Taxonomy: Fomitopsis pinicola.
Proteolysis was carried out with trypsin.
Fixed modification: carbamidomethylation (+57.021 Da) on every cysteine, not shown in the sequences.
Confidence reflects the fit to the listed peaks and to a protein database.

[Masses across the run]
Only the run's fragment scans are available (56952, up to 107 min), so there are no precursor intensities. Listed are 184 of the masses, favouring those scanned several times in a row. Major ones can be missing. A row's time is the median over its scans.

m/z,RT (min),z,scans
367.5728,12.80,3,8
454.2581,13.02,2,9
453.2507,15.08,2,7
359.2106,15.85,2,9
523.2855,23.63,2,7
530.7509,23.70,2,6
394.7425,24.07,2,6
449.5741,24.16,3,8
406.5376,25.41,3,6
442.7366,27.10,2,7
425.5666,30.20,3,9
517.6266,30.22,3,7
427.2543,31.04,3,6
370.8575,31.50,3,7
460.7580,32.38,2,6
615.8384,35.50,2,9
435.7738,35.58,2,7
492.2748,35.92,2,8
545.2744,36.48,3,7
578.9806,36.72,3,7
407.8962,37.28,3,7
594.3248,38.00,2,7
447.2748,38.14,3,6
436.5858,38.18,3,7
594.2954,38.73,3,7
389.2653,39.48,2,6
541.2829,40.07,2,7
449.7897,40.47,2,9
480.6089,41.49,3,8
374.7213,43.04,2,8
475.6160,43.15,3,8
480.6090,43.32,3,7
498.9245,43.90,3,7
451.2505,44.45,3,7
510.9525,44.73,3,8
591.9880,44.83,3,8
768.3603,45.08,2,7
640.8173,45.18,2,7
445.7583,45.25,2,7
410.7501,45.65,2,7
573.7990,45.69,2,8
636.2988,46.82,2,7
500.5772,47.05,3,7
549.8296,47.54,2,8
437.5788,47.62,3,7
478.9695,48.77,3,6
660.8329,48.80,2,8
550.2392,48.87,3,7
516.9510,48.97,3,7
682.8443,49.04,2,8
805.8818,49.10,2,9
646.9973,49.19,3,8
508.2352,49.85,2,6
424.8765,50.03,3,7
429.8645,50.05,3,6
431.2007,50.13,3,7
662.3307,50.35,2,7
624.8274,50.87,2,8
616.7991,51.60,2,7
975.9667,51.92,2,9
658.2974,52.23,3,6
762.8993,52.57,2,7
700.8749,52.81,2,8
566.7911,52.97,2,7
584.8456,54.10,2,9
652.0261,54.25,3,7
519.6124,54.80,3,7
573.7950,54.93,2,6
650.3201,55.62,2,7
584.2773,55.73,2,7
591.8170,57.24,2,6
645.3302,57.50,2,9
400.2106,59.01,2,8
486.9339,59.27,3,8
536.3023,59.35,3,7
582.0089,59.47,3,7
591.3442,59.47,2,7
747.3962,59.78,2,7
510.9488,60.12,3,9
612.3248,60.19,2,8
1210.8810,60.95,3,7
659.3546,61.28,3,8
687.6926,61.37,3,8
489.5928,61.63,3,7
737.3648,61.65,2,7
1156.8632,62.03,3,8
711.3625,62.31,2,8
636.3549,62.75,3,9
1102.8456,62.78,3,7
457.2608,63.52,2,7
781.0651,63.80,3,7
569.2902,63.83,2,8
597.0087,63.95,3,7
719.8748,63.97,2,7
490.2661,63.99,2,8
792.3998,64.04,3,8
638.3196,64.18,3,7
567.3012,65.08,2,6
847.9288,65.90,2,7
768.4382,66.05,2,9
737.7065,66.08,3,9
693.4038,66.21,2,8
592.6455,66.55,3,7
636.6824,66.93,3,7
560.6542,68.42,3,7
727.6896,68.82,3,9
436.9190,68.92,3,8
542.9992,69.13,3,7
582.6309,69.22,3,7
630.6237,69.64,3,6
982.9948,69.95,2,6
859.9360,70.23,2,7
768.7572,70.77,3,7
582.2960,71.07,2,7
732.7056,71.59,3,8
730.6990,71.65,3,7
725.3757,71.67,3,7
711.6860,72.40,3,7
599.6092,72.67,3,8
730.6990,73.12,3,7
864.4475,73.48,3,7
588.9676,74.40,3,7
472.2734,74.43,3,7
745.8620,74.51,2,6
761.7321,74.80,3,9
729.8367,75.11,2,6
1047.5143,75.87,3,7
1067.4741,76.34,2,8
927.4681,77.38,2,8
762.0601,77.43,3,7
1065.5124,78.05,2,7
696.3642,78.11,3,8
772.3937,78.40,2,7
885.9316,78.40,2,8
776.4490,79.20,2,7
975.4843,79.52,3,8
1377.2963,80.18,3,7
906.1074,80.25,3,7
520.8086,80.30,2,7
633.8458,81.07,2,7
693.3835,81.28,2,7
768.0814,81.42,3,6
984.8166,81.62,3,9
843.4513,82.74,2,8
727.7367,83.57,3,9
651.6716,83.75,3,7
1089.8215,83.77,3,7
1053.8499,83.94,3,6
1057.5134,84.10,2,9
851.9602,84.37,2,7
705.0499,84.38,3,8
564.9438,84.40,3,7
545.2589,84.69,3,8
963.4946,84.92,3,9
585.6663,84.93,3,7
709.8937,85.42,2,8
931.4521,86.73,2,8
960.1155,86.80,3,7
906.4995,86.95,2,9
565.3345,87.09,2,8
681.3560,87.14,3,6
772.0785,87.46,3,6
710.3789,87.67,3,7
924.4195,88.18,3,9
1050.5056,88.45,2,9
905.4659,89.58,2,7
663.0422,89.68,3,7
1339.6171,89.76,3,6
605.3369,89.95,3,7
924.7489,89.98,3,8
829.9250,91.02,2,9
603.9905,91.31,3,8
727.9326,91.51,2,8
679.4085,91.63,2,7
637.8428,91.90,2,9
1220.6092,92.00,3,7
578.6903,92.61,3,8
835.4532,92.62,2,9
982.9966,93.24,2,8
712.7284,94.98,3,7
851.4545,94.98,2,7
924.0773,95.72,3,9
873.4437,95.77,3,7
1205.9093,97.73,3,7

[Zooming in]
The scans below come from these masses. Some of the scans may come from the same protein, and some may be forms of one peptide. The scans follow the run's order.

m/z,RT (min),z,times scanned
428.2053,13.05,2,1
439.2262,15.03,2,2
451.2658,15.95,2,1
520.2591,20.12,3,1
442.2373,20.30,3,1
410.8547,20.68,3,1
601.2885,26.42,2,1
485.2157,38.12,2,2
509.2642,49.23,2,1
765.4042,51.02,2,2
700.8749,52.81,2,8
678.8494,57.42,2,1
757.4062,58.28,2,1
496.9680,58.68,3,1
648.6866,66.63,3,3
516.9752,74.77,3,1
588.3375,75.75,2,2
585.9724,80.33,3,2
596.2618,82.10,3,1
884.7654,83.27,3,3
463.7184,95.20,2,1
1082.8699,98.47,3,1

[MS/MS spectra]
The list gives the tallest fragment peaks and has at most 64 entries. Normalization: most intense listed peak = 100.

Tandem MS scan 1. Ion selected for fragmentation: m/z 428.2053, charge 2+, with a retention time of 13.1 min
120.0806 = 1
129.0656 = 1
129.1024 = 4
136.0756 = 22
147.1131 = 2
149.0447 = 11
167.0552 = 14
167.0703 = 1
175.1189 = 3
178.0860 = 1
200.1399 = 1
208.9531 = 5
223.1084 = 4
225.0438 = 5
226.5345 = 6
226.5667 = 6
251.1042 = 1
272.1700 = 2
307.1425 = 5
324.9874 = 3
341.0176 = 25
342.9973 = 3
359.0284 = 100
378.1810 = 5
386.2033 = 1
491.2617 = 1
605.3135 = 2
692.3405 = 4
Likeliest peptide: YSNIACK
Match probability: 99%
Could also be: none found
Protein: Ribosomal protein S13 (FOMPIDRAFT_1024012, S8FNI3, Fomitopsis schrenkii)
Peak assignments: 129.10 = y1-H2O+, 136.08 = imm. Y, 147.11 = y1+, 223.11 = a2+, 251.10 = b2+, 307.14 = y2+, 378.18 = y3+, 491.26 = y4+, 605.31 = y5+, 692.34 = y6+

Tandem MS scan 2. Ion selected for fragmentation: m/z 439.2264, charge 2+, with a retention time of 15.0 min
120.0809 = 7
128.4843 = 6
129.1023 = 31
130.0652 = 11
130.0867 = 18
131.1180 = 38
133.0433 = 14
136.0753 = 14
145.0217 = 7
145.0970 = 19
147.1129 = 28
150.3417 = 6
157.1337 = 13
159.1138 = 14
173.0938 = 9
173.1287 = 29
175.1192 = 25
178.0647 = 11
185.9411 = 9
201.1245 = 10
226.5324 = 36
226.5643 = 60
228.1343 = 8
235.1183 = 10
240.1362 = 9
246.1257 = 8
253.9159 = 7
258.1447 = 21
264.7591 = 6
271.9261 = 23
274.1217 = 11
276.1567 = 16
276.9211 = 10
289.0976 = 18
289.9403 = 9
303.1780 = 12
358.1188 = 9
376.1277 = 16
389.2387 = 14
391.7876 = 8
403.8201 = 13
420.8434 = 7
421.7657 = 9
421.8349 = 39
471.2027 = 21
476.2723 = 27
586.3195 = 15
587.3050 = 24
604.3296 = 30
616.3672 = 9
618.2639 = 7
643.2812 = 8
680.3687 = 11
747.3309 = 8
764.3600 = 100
Likeliest peptide: ICQSLEK
Match probability: 99%
Could also be: none found
Protein: 40S ribosomal protein S19 (FOMPIDRAFT_1025355, S8FDG4, Fomitopsis schrenkii)
Peak assignments: 129.10 = y1-H2O+, 130.09 = y1-NH3+, 133.04 = imm. C(cam), 147.11 = y1+, 246.13 = a2+, 258.14 = y2-H2O+, 274.12 = b2+, 276.16 = y2+, 358.12 = int. CQS-H2O, 376.13 = int. CQS, 389.24 = y3+, 471.20 = b4-H2O+, 476.27 = y4+, 586.32 = y5-H2O+, 587.31 = y5-NH3+, 604.33 = y5+, 747.33 = y6-NH3+, 764.36 = y6+

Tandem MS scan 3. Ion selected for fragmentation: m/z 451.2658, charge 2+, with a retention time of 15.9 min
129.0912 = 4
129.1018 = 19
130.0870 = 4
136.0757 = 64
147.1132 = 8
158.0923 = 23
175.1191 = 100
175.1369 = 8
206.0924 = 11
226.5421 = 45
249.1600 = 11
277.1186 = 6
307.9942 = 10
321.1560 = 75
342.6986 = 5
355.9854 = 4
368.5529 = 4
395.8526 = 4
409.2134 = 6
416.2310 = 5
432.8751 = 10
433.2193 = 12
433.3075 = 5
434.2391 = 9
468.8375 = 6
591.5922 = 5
Likeliest peptide: none found

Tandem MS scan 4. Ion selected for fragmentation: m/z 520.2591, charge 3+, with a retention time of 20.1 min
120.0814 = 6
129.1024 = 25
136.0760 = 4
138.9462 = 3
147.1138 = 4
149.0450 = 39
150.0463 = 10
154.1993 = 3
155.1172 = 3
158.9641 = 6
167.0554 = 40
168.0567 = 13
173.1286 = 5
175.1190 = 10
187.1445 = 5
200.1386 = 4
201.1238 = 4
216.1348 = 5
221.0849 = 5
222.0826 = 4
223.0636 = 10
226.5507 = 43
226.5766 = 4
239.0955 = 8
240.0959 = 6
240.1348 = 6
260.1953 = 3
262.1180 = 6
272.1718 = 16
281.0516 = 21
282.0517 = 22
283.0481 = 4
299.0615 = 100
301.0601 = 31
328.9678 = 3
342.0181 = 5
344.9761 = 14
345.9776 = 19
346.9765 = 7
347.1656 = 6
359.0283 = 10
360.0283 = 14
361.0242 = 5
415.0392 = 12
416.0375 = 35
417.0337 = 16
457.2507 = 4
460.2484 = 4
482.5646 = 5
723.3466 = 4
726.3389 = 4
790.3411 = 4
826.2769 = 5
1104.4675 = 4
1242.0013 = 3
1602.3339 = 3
Likeliest peptide: ISKENFNEHLGDR
Match probability: 70%
Could also be: none found
Protein: Oxidoreductase AflY (FOMPIDRAFT_1025427, S8FCW0, Fomitopsis schrenkii), if the peptide is right
Peak assignments: 120.08 = imm. F, 173.13 = a2+, 175.12 = y1+, 201.12 = b2+, 347.17 = y3+, 460.25 = y4+, 482.56 = y12+++, 723.35 = y12++, 726.34 = y6+

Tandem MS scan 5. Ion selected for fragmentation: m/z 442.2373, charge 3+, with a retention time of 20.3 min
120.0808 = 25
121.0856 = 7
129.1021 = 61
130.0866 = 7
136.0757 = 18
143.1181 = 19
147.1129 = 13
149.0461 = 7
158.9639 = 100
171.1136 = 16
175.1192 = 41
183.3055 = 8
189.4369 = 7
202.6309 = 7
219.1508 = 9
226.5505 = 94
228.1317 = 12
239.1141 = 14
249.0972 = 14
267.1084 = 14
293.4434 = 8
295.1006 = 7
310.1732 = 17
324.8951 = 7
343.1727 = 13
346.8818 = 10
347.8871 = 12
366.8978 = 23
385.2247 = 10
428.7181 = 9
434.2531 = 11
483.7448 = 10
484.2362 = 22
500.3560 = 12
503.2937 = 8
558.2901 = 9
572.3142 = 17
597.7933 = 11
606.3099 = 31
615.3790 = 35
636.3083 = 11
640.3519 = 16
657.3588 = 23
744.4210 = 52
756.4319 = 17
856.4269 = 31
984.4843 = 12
Likeliest peptide: LGGLQSEHQSLR
Match probability: 99%
Could also be: none found
Protein: Sec1-like protein (DAEQUDRAFT_703524, A0A165TC91, Daedalea quercina)
Peak assignments: 143.12 = a2+, 171.11 = b2+, 175.12 = y1+, 228.13 = b3+, 428.72 = y7++, 483.74 = y8-H2O++, 484.24 = y8-NH3++, 503.29 = y4+, 597.79 = y11-NH3++, 606.31 = y11++, 640.35 = y5+, 856.43 = y7+, 984.48 = y8+

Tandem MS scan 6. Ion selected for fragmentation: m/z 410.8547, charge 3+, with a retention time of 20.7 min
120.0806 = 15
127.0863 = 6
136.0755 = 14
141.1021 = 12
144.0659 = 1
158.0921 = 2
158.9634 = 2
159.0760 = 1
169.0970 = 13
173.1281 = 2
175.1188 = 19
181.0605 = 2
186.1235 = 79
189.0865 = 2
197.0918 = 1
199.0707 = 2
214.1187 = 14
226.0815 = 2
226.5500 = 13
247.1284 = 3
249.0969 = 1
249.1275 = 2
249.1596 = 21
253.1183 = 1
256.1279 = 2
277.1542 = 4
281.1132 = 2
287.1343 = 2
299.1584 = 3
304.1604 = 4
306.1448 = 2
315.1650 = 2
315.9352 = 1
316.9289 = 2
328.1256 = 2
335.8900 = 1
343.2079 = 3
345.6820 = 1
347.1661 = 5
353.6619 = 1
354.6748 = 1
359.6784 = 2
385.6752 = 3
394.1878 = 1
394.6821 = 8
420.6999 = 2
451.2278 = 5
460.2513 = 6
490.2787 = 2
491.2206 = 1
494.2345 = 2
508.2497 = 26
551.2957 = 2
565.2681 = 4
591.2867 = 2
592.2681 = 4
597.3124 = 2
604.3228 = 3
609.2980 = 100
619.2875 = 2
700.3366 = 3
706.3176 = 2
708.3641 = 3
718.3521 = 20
Likeliest peptide: ENFNEHLGDR
Match probability: 90%
Could also be: none found
Protein: Oxidoreductase AflY (FOMPIDRAFT_1025427, S8FCW0, Fomitopsis schrenkii)
Peak assignments: 120.08 = imm. F, 158.09 = y1-NH3+, 175.12 = y1+, 226.08 = b2-H2O+, 299.16 = y5++, 347.17 = y3+, 354.67 = y6-H2O++, 420.70 = y7++, 460.25 = y4+, 494.23 = y8++, 597.31 = y5+

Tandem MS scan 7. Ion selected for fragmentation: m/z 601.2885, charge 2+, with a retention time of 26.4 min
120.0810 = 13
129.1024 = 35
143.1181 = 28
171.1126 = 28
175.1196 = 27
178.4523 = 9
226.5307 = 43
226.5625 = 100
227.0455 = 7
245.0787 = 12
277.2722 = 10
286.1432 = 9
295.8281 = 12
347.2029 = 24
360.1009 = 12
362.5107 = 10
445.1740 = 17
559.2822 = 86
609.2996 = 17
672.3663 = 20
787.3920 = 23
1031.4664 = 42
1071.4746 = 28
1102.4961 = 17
Likeliest peptide: VADEDIPDTAR
Match probability: 99%
Could also be: none found
Protein: PARP-type domain-containing protein (FOMPIDRAFT_1038644, S8DV25, Fomitopsis schrenkii)
Peak assignments: 143.12 = a2+, 171.11 = b2+, 175.12 = y1+, 245.08 = int. DE, 347.20 = y3+, 360.10 = int. DED, 559.28 = y5+, 672.37 = y6+, 787.39 = y7+, 1031.47 = y9+, 1102.50 = y10+

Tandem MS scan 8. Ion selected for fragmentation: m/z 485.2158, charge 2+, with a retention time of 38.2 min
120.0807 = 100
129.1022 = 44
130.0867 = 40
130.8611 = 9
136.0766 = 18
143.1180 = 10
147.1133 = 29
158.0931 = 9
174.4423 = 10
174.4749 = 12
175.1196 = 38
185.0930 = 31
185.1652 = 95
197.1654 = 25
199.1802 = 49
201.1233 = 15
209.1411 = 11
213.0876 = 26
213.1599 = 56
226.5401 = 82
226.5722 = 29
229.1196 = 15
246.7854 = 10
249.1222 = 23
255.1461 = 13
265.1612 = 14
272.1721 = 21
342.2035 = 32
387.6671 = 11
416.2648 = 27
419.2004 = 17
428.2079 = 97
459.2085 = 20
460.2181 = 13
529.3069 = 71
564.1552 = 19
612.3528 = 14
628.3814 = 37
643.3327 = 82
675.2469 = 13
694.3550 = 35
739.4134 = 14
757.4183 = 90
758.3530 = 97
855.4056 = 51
Likeliest peptide: none found

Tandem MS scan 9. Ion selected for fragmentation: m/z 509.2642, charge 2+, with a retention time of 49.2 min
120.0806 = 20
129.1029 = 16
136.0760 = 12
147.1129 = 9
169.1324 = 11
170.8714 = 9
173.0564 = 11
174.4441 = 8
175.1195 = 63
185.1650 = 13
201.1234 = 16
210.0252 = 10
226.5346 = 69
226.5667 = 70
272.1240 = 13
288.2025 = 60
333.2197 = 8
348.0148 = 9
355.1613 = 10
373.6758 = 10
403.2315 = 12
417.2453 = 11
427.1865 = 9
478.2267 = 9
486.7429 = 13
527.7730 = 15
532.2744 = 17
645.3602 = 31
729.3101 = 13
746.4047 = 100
Likeliest peptide: DGVTLDEIR
Match probability: 99%
Could also be: none found
Protein: Serine/threonine-protein phosphatase (FOMPIDRAFT_1166237, S8DXJ3, Fomitopsis schrenkii)
Peak assignments: 173.06 = b2+, 175.12 = y1+, 201.12 = int. VT, 272.12 = b3+, 288.20 = y2+, 355.16 = b4-H2O+, 417.25 = y3+, 532.27 = y4+, 645.36 = y5+, 746.40 = y6+

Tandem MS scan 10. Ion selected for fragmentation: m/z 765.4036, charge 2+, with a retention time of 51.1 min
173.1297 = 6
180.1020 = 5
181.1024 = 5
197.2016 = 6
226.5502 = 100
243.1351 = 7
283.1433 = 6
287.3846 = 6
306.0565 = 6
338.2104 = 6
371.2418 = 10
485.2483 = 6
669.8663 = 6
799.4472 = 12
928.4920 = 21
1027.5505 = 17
Likeliest peptide: EILM[+15.9949]VESNVQPVR
Match probability: 90%
Could also be: none found
Protein: Serine/threonine-protein phosphatase (FOMPIDRAFT_1161651, S8FT61, Fomitopsis schrenkii)
Peak assignments: 243.14 = b2+, 338.21 = b3-H2O+, 371.24 = y3+, 485.25 = b4-H2O+, 799.45 = y7+, 928.49 = y8+, 1027.55 = y9+

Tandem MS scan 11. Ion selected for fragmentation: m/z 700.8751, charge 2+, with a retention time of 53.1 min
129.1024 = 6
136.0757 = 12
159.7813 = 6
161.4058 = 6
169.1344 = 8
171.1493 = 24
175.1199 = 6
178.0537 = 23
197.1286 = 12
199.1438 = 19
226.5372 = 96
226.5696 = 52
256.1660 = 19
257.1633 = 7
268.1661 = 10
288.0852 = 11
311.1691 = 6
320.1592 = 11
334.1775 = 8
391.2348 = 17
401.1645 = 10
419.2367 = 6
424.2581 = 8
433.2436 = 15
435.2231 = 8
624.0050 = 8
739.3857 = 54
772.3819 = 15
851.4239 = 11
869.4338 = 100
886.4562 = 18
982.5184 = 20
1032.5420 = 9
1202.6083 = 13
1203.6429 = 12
Likeliest peptide: none found

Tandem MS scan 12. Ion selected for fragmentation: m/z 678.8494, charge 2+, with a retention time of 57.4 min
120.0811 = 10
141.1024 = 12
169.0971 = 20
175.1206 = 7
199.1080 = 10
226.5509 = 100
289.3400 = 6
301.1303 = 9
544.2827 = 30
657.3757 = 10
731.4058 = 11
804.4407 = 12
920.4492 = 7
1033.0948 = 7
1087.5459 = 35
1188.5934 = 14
Likeliest peptide: APTPADFLGSPQR
Match probability: 99%
Could also be: none found
Protein: PABS domain-containing protein (FOMPIDRAFT_1168750, S8F9P5, Fomitopsis schrenkii)
Peak assignments: 120.08 = imm. F, 141.10 = a2+, 169.10 = b2+, 175.12 = y1+, 199.11 = int. PT, 544.28 = y5+, 657.38 = y6+, 804.44 = y7+, 1087.55 = y10+, 1188.59 = y11+

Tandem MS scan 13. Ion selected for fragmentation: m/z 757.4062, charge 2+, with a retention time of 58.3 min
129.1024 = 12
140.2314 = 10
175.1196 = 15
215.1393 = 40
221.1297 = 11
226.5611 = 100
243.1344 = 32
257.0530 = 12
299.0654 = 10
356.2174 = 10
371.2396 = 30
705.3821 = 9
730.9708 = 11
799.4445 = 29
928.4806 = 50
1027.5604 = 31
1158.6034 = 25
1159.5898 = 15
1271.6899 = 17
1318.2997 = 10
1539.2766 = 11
Against scan 10, the neutral mass is about 15.99 Da lighter. Shared peaks include scan 10's b2+, y3+, y7+, y8+ and y9+.
Likeliest peptide: EILMVESNVQPVR
Match probability: 99%
Could also be: none found
Protein: Serine/threonine-protein phosphatase (FOMPIDRAFT_1161651, S8FT61, Fomitopsis schrenkii)
Peak assignments: 175.12 = y1+, 215.14 = a2+, 243.13 = b2+, 356.22 = b3+, 371.24 = y3+, 799.44 = y7+, 928.48 = y8+, 1027.56 = y9+, 1158.60 = y10+, 1271.69 = y11+

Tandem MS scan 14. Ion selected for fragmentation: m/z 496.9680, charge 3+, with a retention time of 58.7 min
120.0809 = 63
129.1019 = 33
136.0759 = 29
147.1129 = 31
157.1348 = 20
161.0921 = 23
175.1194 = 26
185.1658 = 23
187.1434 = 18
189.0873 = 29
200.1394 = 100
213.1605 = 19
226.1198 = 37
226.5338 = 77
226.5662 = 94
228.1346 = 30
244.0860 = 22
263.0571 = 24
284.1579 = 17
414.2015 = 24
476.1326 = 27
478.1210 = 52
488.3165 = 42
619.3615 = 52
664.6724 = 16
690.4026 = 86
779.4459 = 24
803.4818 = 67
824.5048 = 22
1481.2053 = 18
Likeliest peptide: no reliable match

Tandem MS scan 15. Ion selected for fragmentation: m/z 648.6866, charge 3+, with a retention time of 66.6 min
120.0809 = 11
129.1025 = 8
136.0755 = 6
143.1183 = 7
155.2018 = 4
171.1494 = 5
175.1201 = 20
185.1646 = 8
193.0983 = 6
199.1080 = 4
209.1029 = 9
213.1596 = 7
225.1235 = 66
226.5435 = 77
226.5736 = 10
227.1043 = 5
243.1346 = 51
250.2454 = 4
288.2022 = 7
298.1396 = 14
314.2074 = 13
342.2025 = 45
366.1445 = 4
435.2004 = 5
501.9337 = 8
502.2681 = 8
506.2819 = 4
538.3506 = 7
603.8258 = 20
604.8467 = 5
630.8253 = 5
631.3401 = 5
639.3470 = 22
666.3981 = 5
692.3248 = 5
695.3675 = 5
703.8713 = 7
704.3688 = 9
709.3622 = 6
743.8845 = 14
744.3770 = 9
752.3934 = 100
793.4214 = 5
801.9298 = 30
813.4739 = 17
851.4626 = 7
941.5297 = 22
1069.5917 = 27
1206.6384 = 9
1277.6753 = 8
Likeliest peptide: [+42.0106]-SLVVPEAHQQFQHILR
Match probability: 99%
Could also be: none found
Protein: Ribosomal protein S13 (FOMPIDRAFT_1024012, S8FNI3, Fomitopsis schrenkii)
Peak assignments: 120.08 = imm. F, 175.12 = y1+, 185.16 = int. LV-CO, 199.11 = int. PE-CO, 209.10 = int. AH, 213.16 = int. LV, 225.12 = b2-H2O+, 227.10 = int. PE, 243.13 = b2+, 288.20 = y2+, 298.14 = int. PEA, 314.21 = a3+, 342.20 = b3+, 435.20 = int. PEAH, 502.27 = b9++, 538.35 = y4+, 603.83 = y9++, 630.83 = b11-H2O++, 639.35 = y10++, 666.40 = y5+, 695.37 = y11-NH3++, 703.87 = y11++, 704.37 = y11++ isotope, 743.88 = y12-NH3++, 752.39 = y12++, 793.42 = y13-NH3++, 801.93 = y13++, 813.47 = y6+, 851.46 = y14++, 941.53 = y7+, 1069.59 = y8+, 1206.64 = y9+, 1277.68 = y10+

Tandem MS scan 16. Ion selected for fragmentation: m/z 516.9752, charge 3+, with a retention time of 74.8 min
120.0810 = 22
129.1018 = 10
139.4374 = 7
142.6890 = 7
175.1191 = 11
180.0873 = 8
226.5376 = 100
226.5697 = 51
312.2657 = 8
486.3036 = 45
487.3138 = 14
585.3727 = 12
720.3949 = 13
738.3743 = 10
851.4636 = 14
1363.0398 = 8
Likeliest peptide: LHTGLSELLVPLTR
Match probability: 90%
Could also be: none found
Protein: Sec1-like protein (DAEQUDRAFT_703524, A0A165TC91, Daedalea quercina)
Peak assignments: 175.12 = y1+, 486.30 = y4+, 585.37 = y5+, 738.37 = b7+, 851.46 = b8+

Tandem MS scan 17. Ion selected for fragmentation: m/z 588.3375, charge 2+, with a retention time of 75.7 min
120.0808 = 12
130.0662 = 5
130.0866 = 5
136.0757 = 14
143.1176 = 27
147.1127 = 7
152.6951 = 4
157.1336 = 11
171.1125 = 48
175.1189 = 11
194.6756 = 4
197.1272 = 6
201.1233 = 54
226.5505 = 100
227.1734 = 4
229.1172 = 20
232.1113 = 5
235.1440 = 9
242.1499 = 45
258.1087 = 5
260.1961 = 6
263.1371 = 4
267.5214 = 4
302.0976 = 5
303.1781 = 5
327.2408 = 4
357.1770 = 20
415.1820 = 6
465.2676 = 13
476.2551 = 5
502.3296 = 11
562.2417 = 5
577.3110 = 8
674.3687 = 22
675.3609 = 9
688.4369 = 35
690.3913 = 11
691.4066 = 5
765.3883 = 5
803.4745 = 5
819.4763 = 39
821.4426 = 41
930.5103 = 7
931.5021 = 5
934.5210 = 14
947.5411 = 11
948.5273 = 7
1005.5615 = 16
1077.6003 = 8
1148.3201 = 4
Likeliest peptide: VAALFGDELLK
Match probability: 99%
Could also be: none found
Protein: Oxidoreductase AflY (FOMPIDRAFT_1025427, S8FCW0, Fomitopsis schrenkii)
Peak assignments: 120.08 = imm. F, 130.09 = y1-NH3+, 143.12 = a2+, 147.11 = y1+, 171.11 = b2+, 242.15 = b3+, 260.20 = y2+, 302.10 = int. GDE, 415.18 = int. GDEL, 502.33 = y4+, 674.37 = y6+, 821.44 = y7+, 934.52 = y8+, 1005.56 = y9+

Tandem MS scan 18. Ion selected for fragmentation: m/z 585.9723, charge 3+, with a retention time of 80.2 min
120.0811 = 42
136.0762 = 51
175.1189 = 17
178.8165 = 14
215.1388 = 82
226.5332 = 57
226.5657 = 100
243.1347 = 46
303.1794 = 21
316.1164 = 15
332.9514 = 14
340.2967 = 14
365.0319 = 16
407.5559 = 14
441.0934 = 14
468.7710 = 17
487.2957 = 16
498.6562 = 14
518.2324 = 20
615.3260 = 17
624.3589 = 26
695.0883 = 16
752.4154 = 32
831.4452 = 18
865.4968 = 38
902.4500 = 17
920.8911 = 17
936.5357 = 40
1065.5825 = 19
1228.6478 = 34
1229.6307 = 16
Likeliest peptide: IEADVYEALQHAIGAR
Match probability: 99%
Could also be: none found
Protein: ATP synthase subunit delta, mitochondrial (FOMPIDRAFT_1021792, S8EMG6, Fomitopsis schrenkii)
Peak assignments: 136.08 = imm. Y, 175.12 = y1+, 215.14 = a2+, 243.13 = b2+, 303.18 = y3+, 316.12 = int. EAD, 468.77 = y9++, 487.30 = y5+, 624.36 = y6+, 752.42 = y7+, 865.50 = y8+, 936.54 = y9+, 1065.58 = y10+, 1228.65 = y11+

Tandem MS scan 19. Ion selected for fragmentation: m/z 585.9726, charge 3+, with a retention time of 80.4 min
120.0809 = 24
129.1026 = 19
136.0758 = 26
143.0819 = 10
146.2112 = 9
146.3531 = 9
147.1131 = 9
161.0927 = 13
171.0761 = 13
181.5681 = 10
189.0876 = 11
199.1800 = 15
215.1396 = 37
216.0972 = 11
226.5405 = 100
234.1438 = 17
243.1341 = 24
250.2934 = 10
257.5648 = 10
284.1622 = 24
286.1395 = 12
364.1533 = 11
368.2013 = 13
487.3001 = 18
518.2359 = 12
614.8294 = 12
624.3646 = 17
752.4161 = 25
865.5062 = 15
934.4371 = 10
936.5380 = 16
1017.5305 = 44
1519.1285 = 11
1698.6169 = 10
The same precursor as scan 18 and at about the same time. Shared peaks include that scan's b2+, y5+, y6+, y7+, y8+ and y9+.
Likeliest peptide: IEADVYEALQHAIGAR
Match probability: 90%
Could also be: none found
Protein: ATP synthase subunit delta, mitochondrial (FOMPIDRAFT_1021792, S8EMG6, Fomitopsis schrenkii)
Peak assignments: 136.08 = imm. Y, 215.14 = a2+, 243.13 = b2+, 286.14 = int. ADV, 364.15 = int. YEA, 368.20 = y7-NH3++, 487.30 = y5+, 614.83 = y11++, 624.36 = y6+, 752.42 = y7+, 865.51 = y8+, 936.54 = y9+

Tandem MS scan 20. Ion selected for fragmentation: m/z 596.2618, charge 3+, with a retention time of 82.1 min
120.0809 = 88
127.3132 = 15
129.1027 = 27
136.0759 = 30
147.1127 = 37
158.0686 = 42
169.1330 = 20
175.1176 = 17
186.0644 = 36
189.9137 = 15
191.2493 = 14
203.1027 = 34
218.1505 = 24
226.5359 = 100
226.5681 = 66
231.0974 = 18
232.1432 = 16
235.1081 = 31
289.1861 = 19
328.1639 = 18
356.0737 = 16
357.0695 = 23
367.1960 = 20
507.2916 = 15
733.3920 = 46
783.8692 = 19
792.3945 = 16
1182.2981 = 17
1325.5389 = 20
Likeliest peptide: none found

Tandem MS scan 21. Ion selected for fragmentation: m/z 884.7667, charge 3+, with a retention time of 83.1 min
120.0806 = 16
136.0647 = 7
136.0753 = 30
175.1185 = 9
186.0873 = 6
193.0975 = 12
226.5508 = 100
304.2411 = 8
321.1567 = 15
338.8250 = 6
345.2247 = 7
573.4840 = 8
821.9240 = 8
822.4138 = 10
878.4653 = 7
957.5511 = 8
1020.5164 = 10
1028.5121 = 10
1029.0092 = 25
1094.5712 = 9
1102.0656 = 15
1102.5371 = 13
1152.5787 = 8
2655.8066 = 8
Likeliest peptide: GAGYTFGQDISEAFNHNNGLTLVAR
Match probability: 90%
Could also be: none found
Protein: Serine/threonine-protein phosphatase (FOMPIDRAFT_1161651, S8FT61, Fomitopsis schrenkii)
Peak assignments: 120.08 = imm. F, 136.08 = imm. Y, 175.12 = y1+, 186.09 = b3+, 345.22 = y3+, 821.92 = y15++, 878.47 = y16++, 957.55 = y9+, 1028.51 = y19++, 1029.01 = y19++ isotope, 1102.07 = y20++, 1152.58 = y21++

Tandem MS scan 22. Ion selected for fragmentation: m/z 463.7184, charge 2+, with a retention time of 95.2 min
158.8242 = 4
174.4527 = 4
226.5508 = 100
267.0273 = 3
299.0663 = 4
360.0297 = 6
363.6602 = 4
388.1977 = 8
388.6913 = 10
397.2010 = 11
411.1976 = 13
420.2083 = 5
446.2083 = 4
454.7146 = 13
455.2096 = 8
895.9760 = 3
Likeliest peptide: unidentified

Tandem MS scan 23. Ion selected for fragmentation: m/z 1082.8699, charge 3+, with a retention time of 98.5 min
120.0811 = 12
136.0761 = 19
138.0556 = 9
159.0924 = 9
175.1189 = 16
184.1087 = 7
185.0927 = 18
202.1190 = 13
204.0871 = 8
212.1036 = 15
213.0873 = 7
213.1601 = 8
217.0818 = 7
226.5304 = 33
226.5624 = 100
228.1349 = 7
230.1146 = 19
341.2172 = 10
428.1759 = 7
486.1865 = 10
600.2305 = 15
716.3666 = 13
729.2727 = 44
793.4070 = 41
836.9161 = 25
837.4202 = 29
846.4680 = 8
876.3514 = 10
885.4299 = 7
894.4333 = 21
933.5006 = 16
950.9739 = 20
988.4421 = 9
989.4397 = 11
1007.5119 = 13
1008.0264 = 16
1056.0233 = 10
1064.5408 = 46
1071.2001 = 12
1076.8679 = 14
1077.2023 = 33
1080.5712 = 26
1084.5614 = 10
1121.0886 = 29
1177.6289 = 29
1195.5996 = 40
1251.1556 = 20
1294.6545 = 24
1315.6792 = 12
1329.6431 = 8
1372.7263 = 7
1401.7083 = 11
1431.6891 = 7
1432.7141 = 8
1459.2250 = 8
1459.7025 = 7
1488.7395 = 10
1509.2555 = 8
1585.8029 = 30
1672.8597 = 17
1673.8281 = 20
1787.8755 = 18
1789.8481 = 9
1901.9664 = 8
Likeliest peptide: no reliable match

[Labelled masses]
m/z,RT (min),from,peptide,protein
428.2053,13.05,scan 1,YSNIACK,Ribosomal protein S13 (S8FNI3)
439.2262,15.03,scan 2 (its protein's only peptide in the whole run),ICQSLEK,40S ribosomal protein S19 (S8FDG4) (rests on one peptide)
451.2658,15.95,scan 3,unknown,-
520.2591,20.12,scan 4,ISKENFNEHLGDR (uncertain),"Oxidoreductase AflY (S8FCW0), if the peptide is right"
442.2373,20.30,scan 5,LGGLQSEHQSLR,Sec1-like protein (A0A165TC91)
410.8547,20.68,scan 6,ENFNEHLGDR,Oxidoreductase AflY (S8FCW0)
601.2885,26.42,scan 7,VADEDIPDTAR,PARP-type domain-containing protein (S8DV25)
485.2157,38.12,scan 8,unknown,-
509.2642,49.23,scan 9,DGVTLDEIR,Serine/threonine-protein phosphatase (S8DXJ3)
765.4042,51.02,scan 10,EILM[+15.9949]VESNVQPVR,Serine/threonine-protein phosphatase (S8FT61)
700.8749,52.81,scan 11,unknown,-
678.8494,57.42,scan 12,APTPADFLGSPQR,PABS domain-containing protein (S8F9P5)
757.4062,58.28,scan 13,EILMVESNVQPVR,Serine/threonine-protein phosphatase (S8FT61)
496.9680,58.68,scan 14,unknown,-
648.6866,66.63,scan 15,[+42.0106]-SLVVPEAHQQFQHILR,Ribosomal protein S13 (S8FNI3)
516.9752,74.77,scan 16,LHTGLSELLVPLTR,Sec1-like protein (A0A165TC91)
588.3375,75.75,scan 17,VAALFGDELLK,Oxidoreductase AflY (S8FCW0)
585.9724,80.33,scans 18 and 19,IEADVYEALQHAIGAR,"ATP synthase subunit delta, mitochondrial (S8EMG6)"
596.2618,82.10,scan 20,unknown,-
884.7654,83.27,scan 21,GAGYTFGQDISEAFNHNNGLTLVAR,Serine/threonine-protein phosphatase (S8FT61)
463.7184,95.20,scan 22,unknown,-
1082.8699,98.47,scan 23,unknown,-

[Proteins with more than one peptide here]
- Scans 1 and 15: 2 peptides of Ribosomal protein S13 (FOMPIDRAFT_1024012, S8FNI3, Fomitopsis schrenkii). These scans cover residues 2-17 and 43-49 of its 156 residues.
- Scans 5 and 16: 2 peptides of Sec1-like protein (DAEQUDRAFT_703524, A0A165TC91, Daedalea quercina). These scans cover residues 368-393 of its 691 residues.
- Scans 6 and 17: 2 peptides of Oxidoreductase AflY (FOMPIDRAFT_1025427, S8FCW0, Fomitopsis schrenkii). These scans cover residues 101-110 and 282-292 of its 492 residues. Scan 4 may belong here too.
- Scans 10, 13 and 21: 2 peptides of Serine/threonine-protein phosphatase (FOMPIDRAFT_1161651, S8FT61, Fomitopsis schrenkii). These scans cover residues 32-44 and 210-234 of its 304 residues.